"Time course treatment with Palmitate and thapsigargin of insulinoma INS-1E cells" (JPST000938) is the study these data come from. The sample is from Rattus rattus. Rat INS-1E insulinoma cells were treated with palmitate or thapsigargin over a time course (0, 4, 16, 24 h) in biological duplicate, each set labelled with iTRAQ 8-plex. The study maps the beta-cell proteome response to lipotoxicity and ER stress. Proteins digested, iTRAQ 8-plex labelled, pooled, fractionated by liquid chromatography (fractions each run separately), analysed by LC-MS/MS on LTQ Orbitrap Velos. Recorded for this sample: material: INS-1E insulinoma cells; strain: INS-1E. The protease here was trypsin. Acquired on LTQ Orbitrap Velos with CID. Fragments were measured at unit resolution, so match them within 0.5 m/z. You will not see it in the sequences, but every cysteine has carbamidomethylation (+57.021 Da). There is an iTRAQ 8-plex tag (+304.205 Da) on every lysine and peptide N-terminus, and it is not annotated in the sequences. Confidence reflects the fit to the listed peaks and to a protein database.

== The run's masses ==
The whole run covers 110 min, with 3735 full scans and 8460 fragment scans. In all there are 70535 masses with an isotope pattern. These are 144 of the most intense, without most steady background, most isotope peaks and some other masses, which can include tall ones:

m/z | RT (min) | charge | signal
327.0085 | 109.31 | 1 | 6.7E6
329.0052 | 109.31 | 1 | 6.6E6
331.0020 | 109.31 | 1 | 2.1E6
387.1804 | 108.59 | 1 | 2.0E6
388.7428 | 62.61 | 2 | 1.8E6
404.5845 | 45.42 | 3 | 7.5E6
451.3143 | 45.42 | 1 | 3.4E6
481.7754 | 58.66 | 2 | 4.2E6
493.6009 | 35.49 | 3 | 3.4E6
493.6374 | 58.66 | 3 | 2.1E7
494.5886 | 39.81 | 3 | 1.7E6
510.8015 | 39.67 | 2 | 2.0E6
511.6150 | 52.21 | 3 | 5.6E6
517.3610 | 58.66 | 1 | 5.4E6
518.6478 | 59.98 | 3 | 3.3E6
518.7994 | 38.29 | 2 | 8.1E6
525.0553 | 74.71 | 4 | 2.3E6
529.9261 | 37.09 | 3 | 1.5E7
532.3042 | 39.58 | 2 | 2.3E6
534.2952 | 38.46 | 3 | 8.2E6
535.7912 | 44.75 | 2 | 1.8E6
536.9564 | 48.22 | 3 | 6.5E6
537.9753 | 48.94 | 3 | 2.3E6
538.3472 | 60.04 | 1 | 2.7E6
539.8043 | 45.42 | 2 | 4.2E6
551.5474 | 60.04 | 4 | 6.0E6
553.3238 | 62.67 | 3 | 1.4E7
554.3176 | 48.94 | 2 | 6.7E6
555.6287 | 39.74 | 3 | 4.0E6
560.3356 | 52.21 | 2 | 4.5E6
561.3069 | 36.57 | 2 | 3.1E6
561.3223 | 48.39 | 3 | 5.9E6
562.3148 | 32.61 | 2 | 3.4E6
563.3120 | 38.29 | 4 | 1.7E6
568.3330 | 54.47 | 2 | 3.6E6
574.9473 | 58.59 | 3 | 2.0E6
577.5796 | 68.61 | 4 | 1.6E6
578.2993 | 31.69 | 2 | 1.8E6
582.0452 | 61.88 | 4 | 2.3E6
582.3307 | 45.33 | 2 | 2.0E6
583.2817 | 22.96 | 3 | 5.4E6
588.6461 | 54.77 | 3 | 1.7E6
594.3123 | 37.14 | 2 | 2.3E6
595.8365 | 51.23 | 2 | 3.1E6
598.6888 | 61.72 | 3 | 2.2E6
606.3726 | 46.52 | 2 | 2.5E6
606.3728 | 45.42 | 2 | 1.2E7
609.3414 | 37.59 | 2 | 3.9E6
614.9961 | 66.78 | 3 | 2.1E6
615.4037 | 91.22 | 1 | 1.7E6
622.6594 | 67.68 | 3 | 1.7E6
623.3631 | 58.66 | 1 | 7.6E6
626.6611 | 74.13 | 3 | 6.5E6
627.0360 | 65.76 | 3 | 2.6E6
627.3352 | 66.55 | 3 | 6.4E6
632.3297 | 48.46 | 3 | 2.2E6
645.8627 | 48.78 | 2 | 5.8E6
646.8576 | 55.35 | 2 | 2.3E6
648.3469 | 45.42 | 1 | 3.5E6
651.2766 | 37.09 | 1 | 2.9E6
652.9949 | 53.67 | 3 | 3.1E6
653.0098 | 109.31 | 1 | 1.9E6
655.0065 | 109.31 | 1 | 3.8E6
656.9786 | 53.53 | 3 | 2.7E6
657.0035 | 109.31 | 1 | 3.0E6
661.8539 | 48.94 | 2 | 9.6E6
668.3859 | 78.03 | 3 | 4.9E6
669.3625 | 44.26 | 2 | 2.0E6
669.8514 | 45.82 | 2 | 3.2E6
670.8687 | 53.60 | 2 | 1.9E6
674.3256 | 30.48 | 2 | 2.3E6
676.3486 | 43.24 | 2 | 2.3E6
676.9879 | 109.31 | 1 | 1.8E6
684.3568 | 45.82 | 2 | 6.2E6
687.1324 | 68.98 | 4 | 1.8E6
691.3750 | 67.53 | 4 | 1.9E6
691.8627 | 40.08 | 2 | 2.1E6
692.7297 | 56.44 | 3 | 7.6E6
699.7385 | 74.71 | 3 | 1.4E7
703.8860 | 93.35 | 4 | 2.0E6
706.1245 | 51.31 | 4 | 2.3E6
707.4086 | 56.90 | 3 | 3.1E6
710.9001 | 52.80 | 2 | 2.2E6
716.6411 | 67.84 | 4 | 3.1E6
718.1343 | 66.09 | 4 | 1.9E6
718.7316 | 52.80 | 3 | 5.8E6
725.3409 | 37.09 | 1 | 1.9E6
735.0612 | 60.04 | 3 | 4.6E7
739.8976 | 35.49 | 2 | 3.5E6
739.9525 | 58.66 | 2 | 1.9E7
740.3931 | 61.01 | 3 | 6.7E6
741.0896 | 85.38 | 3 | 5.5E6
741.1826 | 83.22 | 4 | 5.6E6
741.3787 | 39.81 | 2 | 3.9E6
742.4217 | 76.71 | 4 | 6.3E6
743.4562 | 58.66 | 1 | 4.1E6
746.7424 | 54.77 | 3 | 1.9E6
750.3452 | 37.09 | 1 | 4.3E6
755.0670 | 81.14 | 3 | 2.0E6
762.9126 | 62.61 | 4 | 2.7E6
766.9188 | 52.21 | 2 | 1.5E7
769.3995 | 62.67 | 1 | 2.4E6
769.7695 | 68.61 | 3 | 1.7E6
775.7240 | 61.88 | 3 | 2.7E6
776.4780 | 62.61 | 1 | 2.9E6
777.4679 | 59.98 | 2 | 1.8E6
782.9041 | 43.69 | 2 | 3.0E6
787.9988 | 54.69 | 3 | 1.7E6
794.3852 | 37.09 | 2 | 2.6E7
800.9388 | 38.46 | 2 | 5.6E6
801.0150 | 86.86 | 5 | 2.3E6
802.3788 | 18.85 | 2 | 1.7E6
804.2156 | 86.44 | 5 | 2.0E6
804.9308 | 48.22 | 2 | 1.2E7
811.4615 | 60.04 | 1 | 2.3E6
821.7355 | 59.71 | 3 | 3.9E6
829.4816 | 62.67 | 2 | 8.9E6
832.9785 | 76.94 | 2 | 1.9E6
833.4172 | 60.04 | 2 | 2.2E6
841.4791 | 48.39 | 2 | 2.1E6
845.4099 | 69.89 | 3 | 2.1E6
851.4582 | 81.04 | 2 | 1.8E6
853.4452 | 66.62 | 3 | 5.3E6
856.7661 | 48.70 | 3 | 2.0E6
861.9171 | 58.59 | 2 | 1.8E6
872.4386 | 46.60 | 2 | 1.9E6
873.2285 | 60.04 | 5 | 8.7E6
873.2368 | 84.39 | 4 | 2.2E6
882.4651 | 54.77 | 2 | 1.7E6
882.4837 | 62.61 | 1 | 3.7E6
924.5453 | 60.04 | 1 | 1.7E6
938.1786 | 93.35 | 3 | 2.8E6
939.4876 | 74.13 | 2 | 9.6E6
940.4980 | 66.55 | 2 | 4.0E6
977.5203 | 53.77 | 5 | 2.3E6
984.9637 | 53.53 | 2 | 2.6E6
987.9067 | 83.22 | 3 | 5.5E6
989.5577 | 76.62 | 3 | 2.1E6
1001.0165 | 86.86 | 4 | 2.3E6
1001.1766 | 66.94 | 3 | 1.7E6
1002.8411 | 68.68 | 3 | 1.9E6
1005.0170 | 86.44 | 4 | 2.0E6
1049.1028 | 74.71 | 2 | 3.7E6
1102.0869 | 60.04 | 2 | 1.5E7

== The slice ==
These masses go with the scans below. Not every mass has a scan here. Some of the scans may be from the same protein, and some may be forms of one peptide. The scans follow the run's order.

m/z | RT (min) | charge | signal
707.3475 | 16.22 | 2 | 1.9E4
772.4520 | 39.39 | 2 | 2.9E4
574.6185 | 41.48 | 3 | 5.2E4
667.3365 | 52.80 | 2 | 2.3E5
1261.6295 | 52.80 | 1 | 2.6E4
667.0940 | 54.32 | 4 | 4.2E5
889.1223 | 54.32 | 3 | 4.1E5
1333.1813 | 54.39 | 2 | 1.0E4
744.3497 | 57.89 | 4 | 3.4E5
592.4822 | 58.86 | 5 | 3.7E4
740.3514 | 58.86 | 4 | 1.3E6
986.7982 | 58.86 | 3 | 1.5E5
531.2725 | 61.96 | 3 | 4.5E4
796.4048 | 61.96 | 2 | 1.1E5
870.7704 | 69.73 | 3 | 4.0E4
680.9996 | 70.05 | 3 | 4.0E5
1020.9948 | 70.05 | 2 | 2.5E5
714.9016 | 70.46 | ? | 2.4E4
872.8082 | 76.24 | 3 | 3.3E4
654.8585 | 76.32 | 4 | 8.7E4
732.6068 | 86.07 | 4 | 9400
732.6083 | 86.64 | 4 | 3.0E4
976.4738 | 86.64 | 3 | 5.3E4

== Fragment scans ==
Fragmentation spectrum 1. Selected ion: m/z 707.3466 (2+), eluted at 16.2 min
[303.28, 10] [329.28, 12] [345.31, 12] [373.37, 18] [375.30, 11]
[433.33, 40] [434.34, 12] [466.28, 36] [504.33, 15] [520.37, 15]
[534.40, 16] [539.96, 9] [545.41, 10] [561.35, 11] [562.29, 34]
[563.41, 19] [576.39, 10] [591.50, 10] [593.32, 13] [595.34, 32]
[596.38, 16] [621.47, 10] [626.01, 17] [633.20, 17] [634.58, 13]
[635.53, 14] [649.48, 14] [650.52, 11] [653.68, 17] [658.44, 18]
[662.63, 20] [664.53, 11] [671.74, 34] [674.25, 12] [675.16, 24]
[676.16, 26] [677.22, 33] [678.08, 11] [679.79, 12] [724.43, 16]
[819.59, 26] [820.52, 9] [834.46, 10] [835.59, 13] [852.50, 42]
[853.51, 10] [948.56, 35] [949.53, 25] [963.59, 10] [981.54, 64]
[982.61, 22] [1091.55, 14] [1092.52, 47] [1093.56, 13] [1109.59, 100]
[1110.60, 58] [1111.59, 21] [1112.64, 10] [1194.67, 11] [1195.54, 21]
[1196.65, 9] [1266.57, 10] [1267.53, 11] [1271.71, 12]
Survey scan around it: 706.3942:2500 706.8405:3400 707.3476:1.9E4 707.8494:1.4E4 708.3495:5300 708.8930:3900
First choice: QEQEEYQR, 0.99
From: Unconventional myosin-Id (Myo1d, Q63357, Rattus norvegicus)
Peak assignments: {"y7": 981.54, "y6": 852.50, "b1": 433.33, "y3": 466.28, "b5": 948.56, "b2": 562.29, "y4": 595.34, "b4": 819.59, "b5 isotope": 949.53, "y7 isotope": 982.61, "y4 isotope": 596.38, "y5": 724.43, "a2": 534.40, "b1 isotope": 434.34, "y6 isotope": 853.51, "b2-NH3": 545.41, "y6-H2O": 834.46, "y2": 303.28, "b4 isotope": 820.52}

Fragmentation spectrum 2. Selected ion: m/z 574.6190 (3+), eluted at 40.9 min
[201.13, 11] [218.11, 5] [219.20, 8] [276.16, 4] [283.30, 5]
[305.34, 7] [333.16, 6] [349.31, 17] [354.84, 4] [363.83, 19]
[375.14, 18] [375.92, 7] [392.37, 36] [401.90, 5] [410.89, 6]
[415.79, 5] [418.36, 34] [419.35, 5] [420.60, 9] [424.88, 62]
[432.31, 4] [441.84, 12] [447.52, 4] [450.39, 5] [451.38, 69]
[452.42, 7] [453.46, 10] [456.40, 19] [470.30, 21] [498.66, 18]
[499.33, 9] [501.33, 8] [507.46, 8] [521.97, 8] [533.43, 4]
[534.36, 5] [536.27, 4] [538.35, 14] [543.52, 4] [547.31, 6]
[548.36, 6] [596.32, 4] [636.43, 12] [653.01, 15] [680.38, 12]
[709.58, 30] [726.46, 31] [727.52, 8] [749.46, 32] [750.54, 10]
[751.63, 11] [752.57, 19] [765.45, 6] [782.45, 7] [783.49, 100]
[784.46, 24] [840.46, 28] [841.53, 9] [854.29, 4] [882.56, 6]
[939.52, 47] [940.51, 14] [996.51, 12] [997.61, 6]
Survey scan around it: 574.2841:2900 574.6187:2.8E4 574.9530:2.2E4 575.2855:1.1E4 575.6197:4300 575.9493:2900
First choice: IM(+15.99)DCVGCDK, 0.99
From: Endoplasmic reticulum oxidoreductase 1 beta (Ero1b, A0A8I6A3H1, Rattus norvegicus)
Peak assignments: {"y4": 783.49, "y1": 451.38, "b5": 939.52, "y4 2+": 392.37, "b1": 418.36, "y3": 726.46, "b4": 840.46, "y4 isotope": 784.46, "b5 2+": 470.30, "y3 2+": 363.83, "b6 2+": 498.66, "y8 2+": 653.01, "b5 isotope": 940.51, "y5 2+": 441.84, "b3": 680.38, "b6": 996.51, "b8 2+": 636.43, "b4 2+": 420.60, "b4 isotope": 841.53, "y3 isotope": 727.52, "y6 2+": 521.97, "y1 isotope": 452.42, "y5": 882.56, "b6 isotope": 997.61, "y4-H2O": 765.45, "b2-H2O": 547.31, "b1 isotope": 419.35}

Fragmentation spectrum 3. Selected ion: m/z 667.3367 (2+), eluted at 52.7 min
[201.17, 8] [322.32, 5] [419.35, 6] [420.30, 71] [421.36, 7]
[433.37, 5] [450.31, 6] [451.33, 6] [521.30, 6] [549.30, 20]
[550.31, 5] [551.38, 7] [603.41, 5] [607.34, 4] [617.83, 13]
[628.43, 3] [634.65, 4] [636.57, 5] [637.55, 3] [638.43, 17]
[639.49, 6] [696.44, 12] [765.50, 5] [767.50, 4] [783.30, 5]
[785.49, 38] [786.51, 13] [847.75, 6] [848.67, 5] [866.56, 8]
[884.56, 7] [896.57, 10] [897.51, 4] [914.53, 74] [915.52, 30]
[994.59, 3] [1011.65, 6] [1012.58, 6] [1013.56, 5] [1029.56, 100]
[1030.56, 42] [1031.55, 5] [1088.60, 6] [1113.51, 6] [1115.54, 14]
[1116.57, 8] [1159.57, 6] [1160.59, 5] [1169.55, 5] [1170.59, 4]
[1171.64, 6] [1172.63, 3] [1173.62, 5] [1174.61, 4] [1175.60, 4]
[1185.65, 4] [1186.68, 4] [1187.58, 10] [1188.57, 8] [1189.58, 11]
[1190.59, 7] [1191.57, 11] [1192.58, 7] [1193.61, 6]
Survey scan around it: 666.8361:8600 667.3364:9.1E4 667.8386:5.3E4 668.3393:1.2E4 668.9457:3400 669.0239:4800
First choice: DEFSTFGAR, 0.99
From: Calcium homeostasis endoplasmic reticulum protein (Cherp, D3ZAX5, Rattus norvegicus)
Peak assignments: {"y8": 914.53, "b1": 420.30, "y7": 785.49, "y8 isotope": 915.52, "b2": 549.30, "y6": 638.43, "y7 isotope": 786.51, "b3": 696.44, "y8-H2O": 896.57, "b5-H2O": 866.56, "b5": 884.56, "b1 isotope": 421.36, "y5": 551.38, "a2": 521.30, "b8": 1159.57, "y6 isotope": 639.49, "b7": 1088.60, "y4": 450.31, "b6": 1031.55, "y4-NH3": 433.37, "b4-H2O": 765.50, "b8 isotope": 1160.59, "b2 isotope": 550.31, "y7-H2O": 767.50}

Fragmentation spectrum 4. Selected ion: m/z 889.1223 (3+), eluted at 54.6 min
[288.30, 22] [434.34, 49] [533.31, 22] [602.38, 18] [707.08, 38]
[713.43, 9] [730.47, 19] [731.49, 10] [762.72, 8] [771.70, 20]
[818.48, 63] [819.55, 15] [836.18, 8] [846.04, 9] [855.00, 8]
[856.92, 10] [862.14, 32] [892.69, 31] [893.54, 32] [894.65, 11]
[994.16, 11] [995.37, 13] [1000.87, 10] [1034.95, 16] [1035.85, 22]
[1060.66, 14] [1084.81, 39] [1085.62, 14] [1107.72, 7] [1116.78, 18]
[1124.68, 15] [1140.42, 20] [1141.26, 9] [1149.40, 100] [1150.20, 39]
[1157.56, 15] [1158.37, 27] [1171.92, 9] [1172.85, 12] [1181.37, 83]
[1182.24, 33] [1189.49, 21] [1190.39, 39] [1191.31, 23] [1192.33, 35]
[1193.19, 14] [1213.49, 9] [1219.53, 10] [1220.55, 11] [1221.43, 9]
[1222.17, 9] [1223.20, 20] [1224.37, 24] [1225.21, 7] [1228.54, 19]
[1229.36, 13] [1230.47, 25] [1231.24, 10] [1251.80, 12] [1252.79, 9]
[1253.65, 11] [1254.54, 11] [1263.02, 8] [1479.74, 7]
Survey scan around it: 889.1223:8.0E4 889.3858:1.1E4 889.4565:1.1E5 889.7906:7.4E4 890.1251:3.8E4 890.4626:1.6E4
First choice: EVM(+15.99)SDLEESKYQNAELR, 0.99
From: AMP deaminase 2 (Ampd2, Q02356, Rattus norvegicus)
Peak assignments: {"b1": 434.34, "y9 2+": 707.08, "y7": 893.54, "y12 2+": 892.69, "b2": 533.31, "y2": 288.30, "b15 2+": 1189.49, "y10 2+": 771.70, "y6": 730.47, "y5": 602.38, "b7": 1124.68, "b8": 1253.65, "y7 isotope": 894.65, "y6 isotope": 731.49, "y6-NH3": 713.43, "y11 2+": 836.18, "y10-H2O 2+": 762.72, "y16-H2O 2+": 1107.72}

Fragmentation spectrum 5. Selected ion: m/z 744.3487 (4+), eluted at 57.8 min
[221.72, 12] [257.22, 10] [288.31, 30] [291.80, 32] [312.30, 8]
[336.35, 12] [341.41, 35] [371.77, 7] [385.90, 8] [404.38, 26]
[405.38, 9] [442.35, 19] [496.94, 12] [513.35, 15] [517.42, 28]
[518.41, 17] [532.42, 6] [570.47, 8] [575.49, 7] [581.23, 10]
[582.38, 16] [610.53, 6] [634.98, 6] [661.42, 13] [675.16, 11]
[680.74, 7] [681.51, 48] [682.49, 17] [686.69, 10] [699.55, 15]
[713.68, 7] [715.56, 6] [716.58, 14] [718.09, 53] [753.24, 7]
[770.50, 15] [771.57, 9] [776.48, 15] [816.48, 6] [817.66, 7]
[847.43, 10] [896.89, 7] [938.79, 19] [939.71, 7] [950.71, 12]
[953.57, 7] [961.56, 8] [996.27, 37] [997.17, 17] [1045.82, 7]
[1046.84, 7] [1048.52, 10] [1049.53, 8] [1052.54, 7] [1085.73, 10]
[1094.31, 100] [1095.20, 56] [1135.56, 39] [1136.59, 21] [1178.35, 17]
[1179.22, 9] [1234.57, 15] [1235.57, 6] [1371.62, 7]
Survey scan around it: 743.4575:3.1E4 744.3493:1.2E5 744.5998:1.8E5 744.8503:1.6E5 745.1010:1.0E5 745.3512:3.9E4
First choice: HACVP(+15.99)VDFEEVHVSSNADEEDIR, 0.60 / none of these, 0.40
From: Isocitrate dehydrogenase [NAD] subunit gamma 1, mitochondrial (Idh3g, P41565, Rattus norvegicus), if the peptide is right
Peak assignments: {"y10": 1135.56, "y17 2+": 996.27, "y2": 288.31, "y10 isotope": 1136.59, "b1": 442.35, "y16 2+": 938.79, "y11": 1234.57, "b2": 513.35, "y6": 776.48, "y5": 661.42, "b1 2+": 221.72, "y7": 847.43, "b2 2+": 257.22, "y9": 1048.52, "y12 2+": 686.69, "b12 3+": 581.23, "y8": 961.56, "y9 isotope": 1049.53, "y18 2+": 1045.82, "y12": 1371.62, "y11 isotope": 1235.57, "y4": 532.42}

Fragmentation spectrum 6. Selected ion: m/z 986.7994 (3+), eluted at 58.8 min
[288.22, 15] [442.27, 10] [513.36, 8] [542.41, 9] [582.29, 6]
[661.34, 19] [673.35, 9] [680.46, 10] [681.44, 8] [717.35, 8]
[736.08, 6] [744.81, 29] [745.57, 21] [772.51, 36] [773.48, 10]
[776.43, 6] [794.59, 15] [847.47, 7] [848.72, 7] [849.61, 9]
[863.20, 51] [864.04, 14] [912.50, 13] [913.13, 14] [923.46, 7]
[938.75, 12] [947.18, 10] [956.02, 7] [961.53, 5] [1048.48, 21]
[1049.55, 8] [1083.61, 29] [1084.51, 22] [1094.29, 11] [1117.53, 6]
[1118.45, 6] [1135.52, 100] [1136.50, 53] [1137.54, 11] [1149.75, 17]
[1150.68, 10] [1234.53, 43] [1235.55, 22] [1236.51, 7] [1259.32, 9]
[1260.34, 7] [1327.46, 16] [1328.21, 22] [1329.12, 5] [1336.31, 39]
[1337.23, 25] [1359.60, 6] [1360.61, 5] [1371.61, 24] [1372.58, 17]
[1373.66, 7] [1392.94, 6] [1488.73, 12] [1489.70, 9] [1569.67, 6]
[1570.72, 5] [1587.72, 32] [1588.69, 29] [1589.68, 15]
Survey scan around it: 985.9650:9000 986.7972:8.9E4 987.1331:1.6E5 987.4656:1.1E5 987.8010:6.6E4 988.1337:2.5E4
First choice: HACVPVDFEEVHVSSNADEEDIR, 0.99
From: Isocitrate dehydrogenase [NAD] subunit gamma 1, mitochondrial (Idh3g, P41565, Rattus norvegicus)
Peak assignments: {"y10": 1135.52, "y10 isotope": 1136.50, "b12 2+": 863.20, "y11": 1234.53, "b21 2+": 1336.31, "b4": 772.51, "b11": 1587.72, "b11 isotope": 1588.69, "b10 2+": 744.81, "b7": 1083.61, "y12": 1371.61, "y11 isotope": 1235.55, "b7 isotope": 1084.51, "y9": 1048.48, "y5": 661.34, "b18 2+": 1149.75, "y12 isotope": 1372.58, "b11 2+": 794.59, "y2": 288.22, "b13 2+": 912.50, "y16 2+": 938.75, "b10": 1488.73, "y19 2+": 1094.29, "b1": 442.27, "b4 isotope": 773.48, "b9 2+": 680.46, "b14-H2O 2+": 947.18, "b3": 673.35, "b10 isotope": 1489.70, "b7 2+": 542.41, "y22 2+": 1259.32, "b2": 513.36, "y9 isotope": 1049.55, "b14 2+": 956.02, "y7": 847.47, "y10-H2O": 1117.53, "y6": 776.43, "b22 2+": 1392.94, "y13 2+": 736.08, "b9": 1359.60, "y8": 961.53, "b9 isotope": 1360.61}

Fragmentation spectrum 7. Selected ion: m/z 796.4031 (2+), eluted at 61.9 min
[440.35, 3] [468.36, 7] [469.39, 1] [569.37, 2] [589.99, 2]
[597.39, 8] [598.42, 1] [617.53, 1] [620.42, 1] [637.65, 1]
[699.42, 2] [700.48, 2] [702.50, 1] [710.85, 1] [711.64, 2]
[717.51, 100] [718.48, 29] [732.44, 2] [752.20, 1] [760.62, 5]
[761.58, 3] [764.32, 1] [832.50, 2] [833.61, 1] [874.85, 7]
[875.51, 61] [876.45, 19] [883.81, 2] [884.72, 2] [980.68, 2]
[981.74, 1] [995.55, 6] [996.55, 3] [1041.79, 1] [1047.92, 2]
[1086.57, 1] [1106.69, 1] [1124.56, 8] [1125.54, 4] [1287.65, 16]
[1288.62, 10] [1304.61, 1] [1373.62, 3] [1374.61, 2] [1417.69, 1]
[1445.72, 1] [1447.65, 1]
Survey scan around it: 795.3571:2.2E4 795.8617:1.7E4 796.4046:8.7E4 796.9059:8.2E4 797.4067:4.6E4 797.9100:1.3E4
First choice: YEYDPNFAIR, 0.99
From: 5'-nucleotidase domain containing 3 (Nt5dc3, D3ZAI6, Rattus norvegicus)
Peak assignments: {"y6": 717.51, "b4": 875.51, "y6 isotope": 718.48, "b4 isotope": 876.45, "b8-NH3": 1287.65, "b8-NH3 isotope": 1288.62, "y9": 1124.56, "b2": 597.39, "b1": 468.36, "y8": 995.55, "b3": 760.62, "y9 isotope": 1125.54, "y8 isotope": 996.55, "a1": 440.35, "b3 isotope": 761.58, "y6-NH3": 700.48, "y6-H2O": 699.42, "y7": 832.50, "b2 isotope": 598.42, "b6": 1086.57, "y7 isotope": 833.61, "b1 isotope": 469.39}

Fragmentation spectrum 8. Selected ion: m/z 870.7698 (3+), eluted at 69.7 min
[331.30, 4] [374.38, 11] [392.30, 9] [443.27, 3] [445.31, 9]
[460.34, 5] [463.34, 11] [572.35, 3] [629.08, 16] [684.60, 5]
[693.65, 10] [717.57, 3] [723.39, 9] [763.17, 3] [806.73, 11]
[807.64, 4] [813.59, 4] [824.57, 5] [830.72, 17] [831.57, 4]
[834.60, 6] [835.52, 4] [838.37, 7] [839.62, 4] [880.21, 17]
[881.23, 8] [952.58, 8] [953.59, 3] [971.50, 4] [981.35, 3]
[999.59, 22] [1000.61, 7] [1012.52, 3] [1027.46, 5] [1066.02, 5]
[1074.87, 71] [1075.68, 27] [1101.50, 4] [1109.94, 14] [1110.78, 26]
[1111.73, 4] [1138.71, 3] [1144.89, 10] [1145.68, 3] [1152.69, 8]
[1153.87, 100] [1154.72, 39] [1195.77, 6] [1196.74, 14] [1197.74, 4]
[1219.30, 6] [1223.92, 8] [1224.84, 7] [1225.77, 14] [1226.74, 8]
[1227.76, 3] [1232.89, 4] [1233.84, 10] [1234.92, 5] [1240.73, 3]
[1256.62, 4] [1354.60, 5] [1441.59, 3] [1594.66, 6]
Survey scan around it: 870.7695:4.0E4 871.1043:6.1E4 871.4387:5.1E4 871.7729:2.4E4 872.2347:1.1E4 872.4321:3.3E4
First choice: SAPYEFPEESPIEQLEERR, 0.99
From: AMP deaminase 2 (Ampd2, Q02356, Rattus norvegicus)
Peak assignments: {"y17 2+": 1074.87, "b6": 999.59, "y14 2+": 880.21, "y10 2+": 629.08, "b8": 1225.77, "y18 2+": 1109.94, "y13 2+": 806.73, "b2": 463.34, "y11 2+": 693.65, "b2-H2O": 445.31, "b4": 723.39, "b1": 392.30, "y9-NH3": 1152.69, "b8 isotope": 1226.74, "b6 isotope": 1000.61, "y3": 460.34, "b9": 1354.60, "y10": 1256.62, "y2": 331.30, "y4-NH3": 572.35, "y3-NH3": 443.27, "b10": 1441.59}

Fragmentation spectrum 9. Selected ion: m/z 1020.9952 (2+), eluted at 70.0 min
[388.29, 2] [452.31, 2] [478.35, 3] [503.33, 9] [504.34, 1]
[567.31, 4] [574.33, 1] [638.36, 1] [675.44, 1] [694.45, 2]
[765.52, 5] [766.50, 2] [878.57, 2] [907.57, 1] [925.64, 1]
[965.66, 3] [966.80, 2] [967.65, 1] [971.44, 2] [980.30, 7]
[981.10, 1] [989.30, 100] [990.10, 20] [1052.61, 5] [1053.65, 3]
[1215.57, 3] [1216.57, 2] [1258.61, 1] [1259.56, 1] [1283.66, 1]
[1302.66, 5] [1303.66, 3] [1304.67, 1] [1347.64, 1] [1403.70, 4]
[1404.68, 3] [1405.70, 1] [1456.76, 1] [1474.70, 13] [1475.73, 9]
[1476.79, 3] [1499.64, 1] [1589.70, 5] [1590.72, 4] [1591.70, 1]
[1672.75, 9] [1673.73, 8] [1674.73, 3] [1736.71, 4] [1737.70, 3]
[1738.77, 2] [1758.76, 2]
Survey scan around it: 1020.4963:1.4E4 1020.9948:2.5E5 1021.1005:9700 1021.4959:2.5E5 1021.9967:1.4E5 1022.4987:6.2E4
First choice: M(+15.99)DATSYSSIASEFGVR, 0.99
From: Protein disulfide-isomerase TMX3 (Tmx3, M0R402, Rattus norvegicus)
Peak assignments: {"b6": 989.30, "y14": 1474.70, "y14 isotope": 1475.73, "y15": 1589.70, "y12": 1302.66, "y10": 1052.61, "y7": 765.52, "y13": 1403.70, "y15 isotope": 1590.72, "b2": 567.31, "y11": 1215.57, "y4": 478.35, "y12 isotope": 1303.66, "y13 isotope": 1404.68, "y10 isotope": 1053.65, "y9": 965.66, "b6-H2O": 971.44, "y11 isotope": 1216.57, "y9 isotope": 966.80, "b1": 452.31, "y7 isotope": 766.50, "b9-H2O": 1258.61, "b10": 1347.64, "y14-H2O": 1456.76, "b3": 638.36, "b9-H2O isotope": 1259.56}

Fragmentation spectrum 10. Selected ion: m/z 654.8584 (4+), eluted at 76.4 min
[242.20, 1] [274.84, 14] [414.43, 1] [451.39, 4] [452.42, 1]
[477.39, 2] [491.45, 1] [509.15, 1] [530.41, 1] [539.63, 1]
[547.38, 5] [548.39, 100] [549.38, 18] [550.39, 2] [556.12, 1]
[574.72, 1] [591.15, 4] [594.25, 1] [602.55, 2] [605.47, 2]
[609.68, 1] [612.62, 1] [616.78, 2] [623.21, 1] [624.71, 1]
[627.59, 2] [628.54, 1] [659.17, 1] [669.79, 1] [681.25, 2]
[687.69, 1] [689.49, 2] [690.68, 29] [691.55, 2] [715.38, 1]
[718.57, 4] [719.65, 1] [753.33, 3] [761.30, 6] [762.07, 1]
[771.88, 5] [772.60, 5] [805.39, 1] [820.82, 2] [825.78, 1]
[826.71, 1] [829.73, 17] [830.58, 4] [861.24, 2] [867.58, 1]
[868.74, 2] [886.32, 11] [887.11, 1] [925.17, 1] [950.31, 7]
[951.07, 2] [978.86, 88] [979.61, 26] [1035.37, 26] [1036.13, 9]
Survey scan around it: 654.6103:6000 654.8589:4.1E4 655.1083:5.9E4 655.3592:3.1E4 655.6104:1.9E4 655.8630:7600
First choice: GDM(+15.99)EPSLEHLLDIQGLPK, 0.99
From: Transmembrane and ubiquitin-like domain-containing protein 2 (Tmub2, Q4FZV7, Rattus norvegicus)
Peak assignments: {"y2": 548.39, "b15 2+": 978.86, "b16 2+": 1035.37, "y2 isotope": 549.38, "b12 2+": 829.73, "y2 2+": 274.84, "b13 2+": 886.32, "b14 2+": 950.31, "b11 2+": 771.88, "y4": 718.57, "y1": 451.39, "b4": 753.33, "y1 isotope": 452.42, "y4 isotope": 719.65}

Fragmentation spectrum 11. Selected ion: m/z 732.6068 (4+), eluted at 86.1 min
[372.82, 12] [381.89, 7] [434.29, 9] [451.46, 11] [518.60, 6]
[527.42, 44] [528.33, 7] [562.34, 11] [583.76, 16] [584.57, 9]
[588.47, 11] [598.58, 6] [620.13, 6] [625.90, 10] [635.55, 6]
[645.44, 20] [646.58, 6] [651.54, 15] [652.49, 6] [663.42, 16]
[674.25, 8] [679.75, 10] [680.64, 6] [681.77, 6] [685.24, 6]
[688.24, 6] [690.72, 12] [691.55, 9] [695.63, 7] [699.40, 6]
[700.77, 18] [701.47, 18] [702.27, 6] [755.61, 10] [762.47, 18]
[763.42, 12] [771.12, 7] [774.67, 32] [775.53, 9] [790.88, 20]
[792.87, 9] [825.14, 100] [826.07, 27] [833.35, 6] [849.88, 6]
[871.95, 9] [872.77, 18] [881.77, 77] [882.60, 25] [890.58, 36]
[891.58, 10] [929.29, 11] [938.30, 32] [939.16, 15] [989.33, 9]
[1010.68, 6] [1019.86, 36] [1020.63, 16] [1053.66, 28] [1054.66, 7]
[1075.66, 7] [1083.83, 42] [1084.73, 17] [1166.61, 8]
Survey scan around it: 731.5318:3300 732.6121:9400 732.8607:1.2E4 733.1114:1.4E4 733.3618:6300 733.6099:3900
First choice: EQTVQYILTM(+15.99)VDDM(+15.99)LQENHQR, 0.99
From: V-type proton ATPase subunit H (Atp6v1h, A0A8I5ZWI2, Rattus norvegicus)
Peak assignments: {"y13 2+": 825.14, "y14 2+": 881.77, "b6 2+": 527.42, "y17 2+": 1083.83, "y16 2+": 1019.86, "b5": 890.58, "y15 2+": 938.30, "y12 2+": 774.67, "b6": 1053.66, "b3-H2O": 645.44, "b4": 762.47, "y11 2+": 700.77, "b3": 663.42, "y10 2+": 651.54, "b2": 562.34, "b13 2+ or y15-H2O 2+": 929.29, "y15 3+": 625.90, "b5 isotope": 891.58, "b10-H2O 2+": 755.61, "b12 2+": 871.95, "b1": 434.29, "b7": 1166.61, "b6 isotope": 1054.66, "b3-H2O isotope": 646.58, "y16-H2O 2+": 1010.68, "a3": 635.55}

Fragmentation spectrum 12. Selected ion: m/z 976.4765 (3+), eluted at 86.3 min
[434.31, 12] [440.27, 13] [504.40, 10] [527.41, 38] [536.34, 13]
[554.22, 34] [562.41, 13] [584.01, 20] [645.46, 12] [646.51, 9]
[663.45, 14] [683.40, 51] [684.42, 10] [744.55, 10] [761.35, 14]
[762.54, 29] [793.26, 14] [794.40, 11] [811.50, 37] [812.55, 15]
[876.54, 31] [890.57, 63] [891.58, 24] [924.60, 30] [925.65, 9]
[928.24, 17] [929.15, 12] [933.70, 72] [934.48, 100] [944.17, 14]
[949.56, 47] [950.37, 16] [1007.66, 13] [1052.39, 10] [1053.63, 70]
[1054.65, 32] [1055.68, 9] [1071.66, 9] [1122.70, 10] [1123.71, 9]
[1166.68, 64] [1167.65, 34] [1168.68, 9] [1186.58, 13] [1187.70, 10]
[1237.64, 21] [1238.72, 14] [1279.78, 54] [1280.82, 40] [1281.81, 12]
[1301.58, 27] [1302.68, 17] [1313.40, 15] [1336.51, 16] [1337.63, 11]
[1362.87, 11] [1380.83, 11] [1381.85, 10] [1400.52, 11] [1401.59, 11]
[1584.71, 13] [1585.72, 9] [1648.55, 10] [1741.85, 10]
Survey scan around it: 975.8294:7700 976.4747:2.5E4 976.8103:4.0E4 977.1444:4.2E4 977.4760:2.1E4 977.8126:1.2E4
Same neutral mass as scan 11, at another charge and at about the same time. The peaks in common include that scan's b1, b2, b3, b4, b5, b6, b6 2+ and b7.
First choice: EQTVQYILTM(+15.99)VDDM(+15.99)LQENHQR, 0.99
From: V-type proton ATPase subunit H (Atp6v1h, A0A8I5ZWI2, Rattus norvegicus)
Peak assignments: {"b6": 1053.63, "b7": 1166.68, "b5": 890.57, "b8": 1279.78, "y5": 683.40, "b8 isotope": 1280.82, "b6 2+": 527.41, "y6": 811.50, "b7 isotope": 1167.65, "y4": 554.22, "b6 isotope": 1054.65, "y7": 924.60, "b4": 762.54, "y10": 1301.58, "b5 isotope": 891.58, "b7 2+": 584.01, "y10 isotope": 1302.68, "y6 isotope": 812.55, "b19 2+": 1313.40, "b3": 663.45, "y4-H2O or y8 2+": 536.34, "b2": 562.41, "y3": 440.27, "y9": 1186.58, "b1": 434.31, "b3-H2O": 645.46, "b9-H2O": 1362.87, "b9": 1380.83, "b4-H2O": 744.55, "b12": 1741.85, "y5 isotope": 684.42, "b9 isotope": 1381.85, "y8": 1071.66, "y7 isotope": 925.65}

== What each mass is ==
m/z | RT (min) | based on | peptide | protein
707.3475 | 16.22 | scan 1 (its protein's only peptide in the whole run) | QEQEEYQR | Myo1d (rests on one peptide)
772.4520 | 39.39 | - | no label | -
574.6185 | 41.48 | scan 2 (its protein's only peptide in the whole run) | IM(+15.99)DCVGCDK | Ero1b (rests on one peptide)
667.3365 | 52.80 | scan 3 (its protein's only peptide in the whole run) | DEFSTFGAR | Cherp (rests on one peptide)
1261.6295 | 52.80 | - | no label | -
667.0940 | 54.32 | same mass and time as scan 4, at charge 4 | EVM(+15.99)SDLEESKYQNAELR | Ampd2
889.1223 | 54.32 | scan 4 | EVM(+15.99)SDLEESKYQNAELR | Ampd2
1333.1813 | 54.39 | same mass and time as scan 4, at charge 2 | EVM(+15.99)SDLEESKYQNAELR | Ampd2
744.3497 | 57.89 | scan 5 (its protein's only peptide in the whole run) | HACVP(+15.99)VDFEEVHVSSNADEEDIR (uncertain) | Idh3g, if the peptide is right (rests on one peptide)
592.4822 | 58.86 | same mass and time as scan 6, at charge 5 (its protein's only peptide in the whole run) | HACVPVDFEEVHVSSNADEEDIR | Idh3g (rests on one peptide)
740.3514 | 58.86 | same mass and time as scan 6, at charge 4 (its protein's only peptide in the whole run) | HACVPVDFEEVHVSSNADEEDIR | Idh3g (rests on one peptide)
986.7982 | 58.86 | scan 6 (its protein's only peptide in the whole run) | HACVPVDFEEVHVSSNADEEDIR | Idh3g (rests on one peptide)
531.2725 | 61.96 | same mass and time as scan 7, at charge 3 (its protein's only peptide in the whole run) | YEYDPNFAIR | Nt5dc3 (rests on one peptide)
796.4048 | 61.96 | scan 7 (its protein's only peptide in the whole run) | YEYDPNFAIR | Nt5dc3 (rests on one peptide)
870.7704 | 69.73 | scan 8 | SAPYEFPEESPIEQLEERR | Ampd2
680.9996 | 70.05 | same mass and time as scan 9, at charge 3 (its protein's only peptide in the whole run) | M(+15.99)DATSYSSIASEFGVR | Tmx3 (rests on one peptide)
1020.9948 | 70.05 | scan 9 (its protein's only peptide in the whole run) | M(+15.99)DATSYSSIASEFGVR | Tmx3 (rests on one peptide)
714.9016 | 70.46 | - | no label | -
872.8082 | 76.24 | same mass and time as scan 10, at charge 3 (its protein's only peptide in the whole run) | GDM(+15.99)EPSLEHLLDIQGLPK | Tmub2 (rests on one peptide)
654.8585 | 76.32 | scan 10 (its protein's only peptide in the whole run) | GDM(+15.99)EPSLEHLLDIQGLPK | Tmub2 (rests on one peptide)
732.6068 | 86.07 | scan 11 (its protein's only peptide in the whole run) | EQTVQYILTM(+15.99)VDDM(+15.99)LQENHQR | Atp6v1h (rests on one peptide)
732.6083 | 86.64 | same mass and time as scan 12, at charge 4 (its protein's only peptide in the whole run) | EQTVQYILTM(+15.99)VDDM(+15.99)LQENHQR | Atp6v1h (rests on one peptide)
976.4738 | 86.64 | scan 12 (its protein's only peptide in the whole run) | EQTVQYILTM(+15.99)VDDM(+15.99)LQENHQR | Atp6v1h (rests on one peptide)

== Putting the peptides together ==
- Scans 4 and 8: 2 peptides of AMP deaminase 2 (Ampd2, Q02356, Rattus norvegicus). These scans cover residues 87-105 and 470-486 of its 824 residues.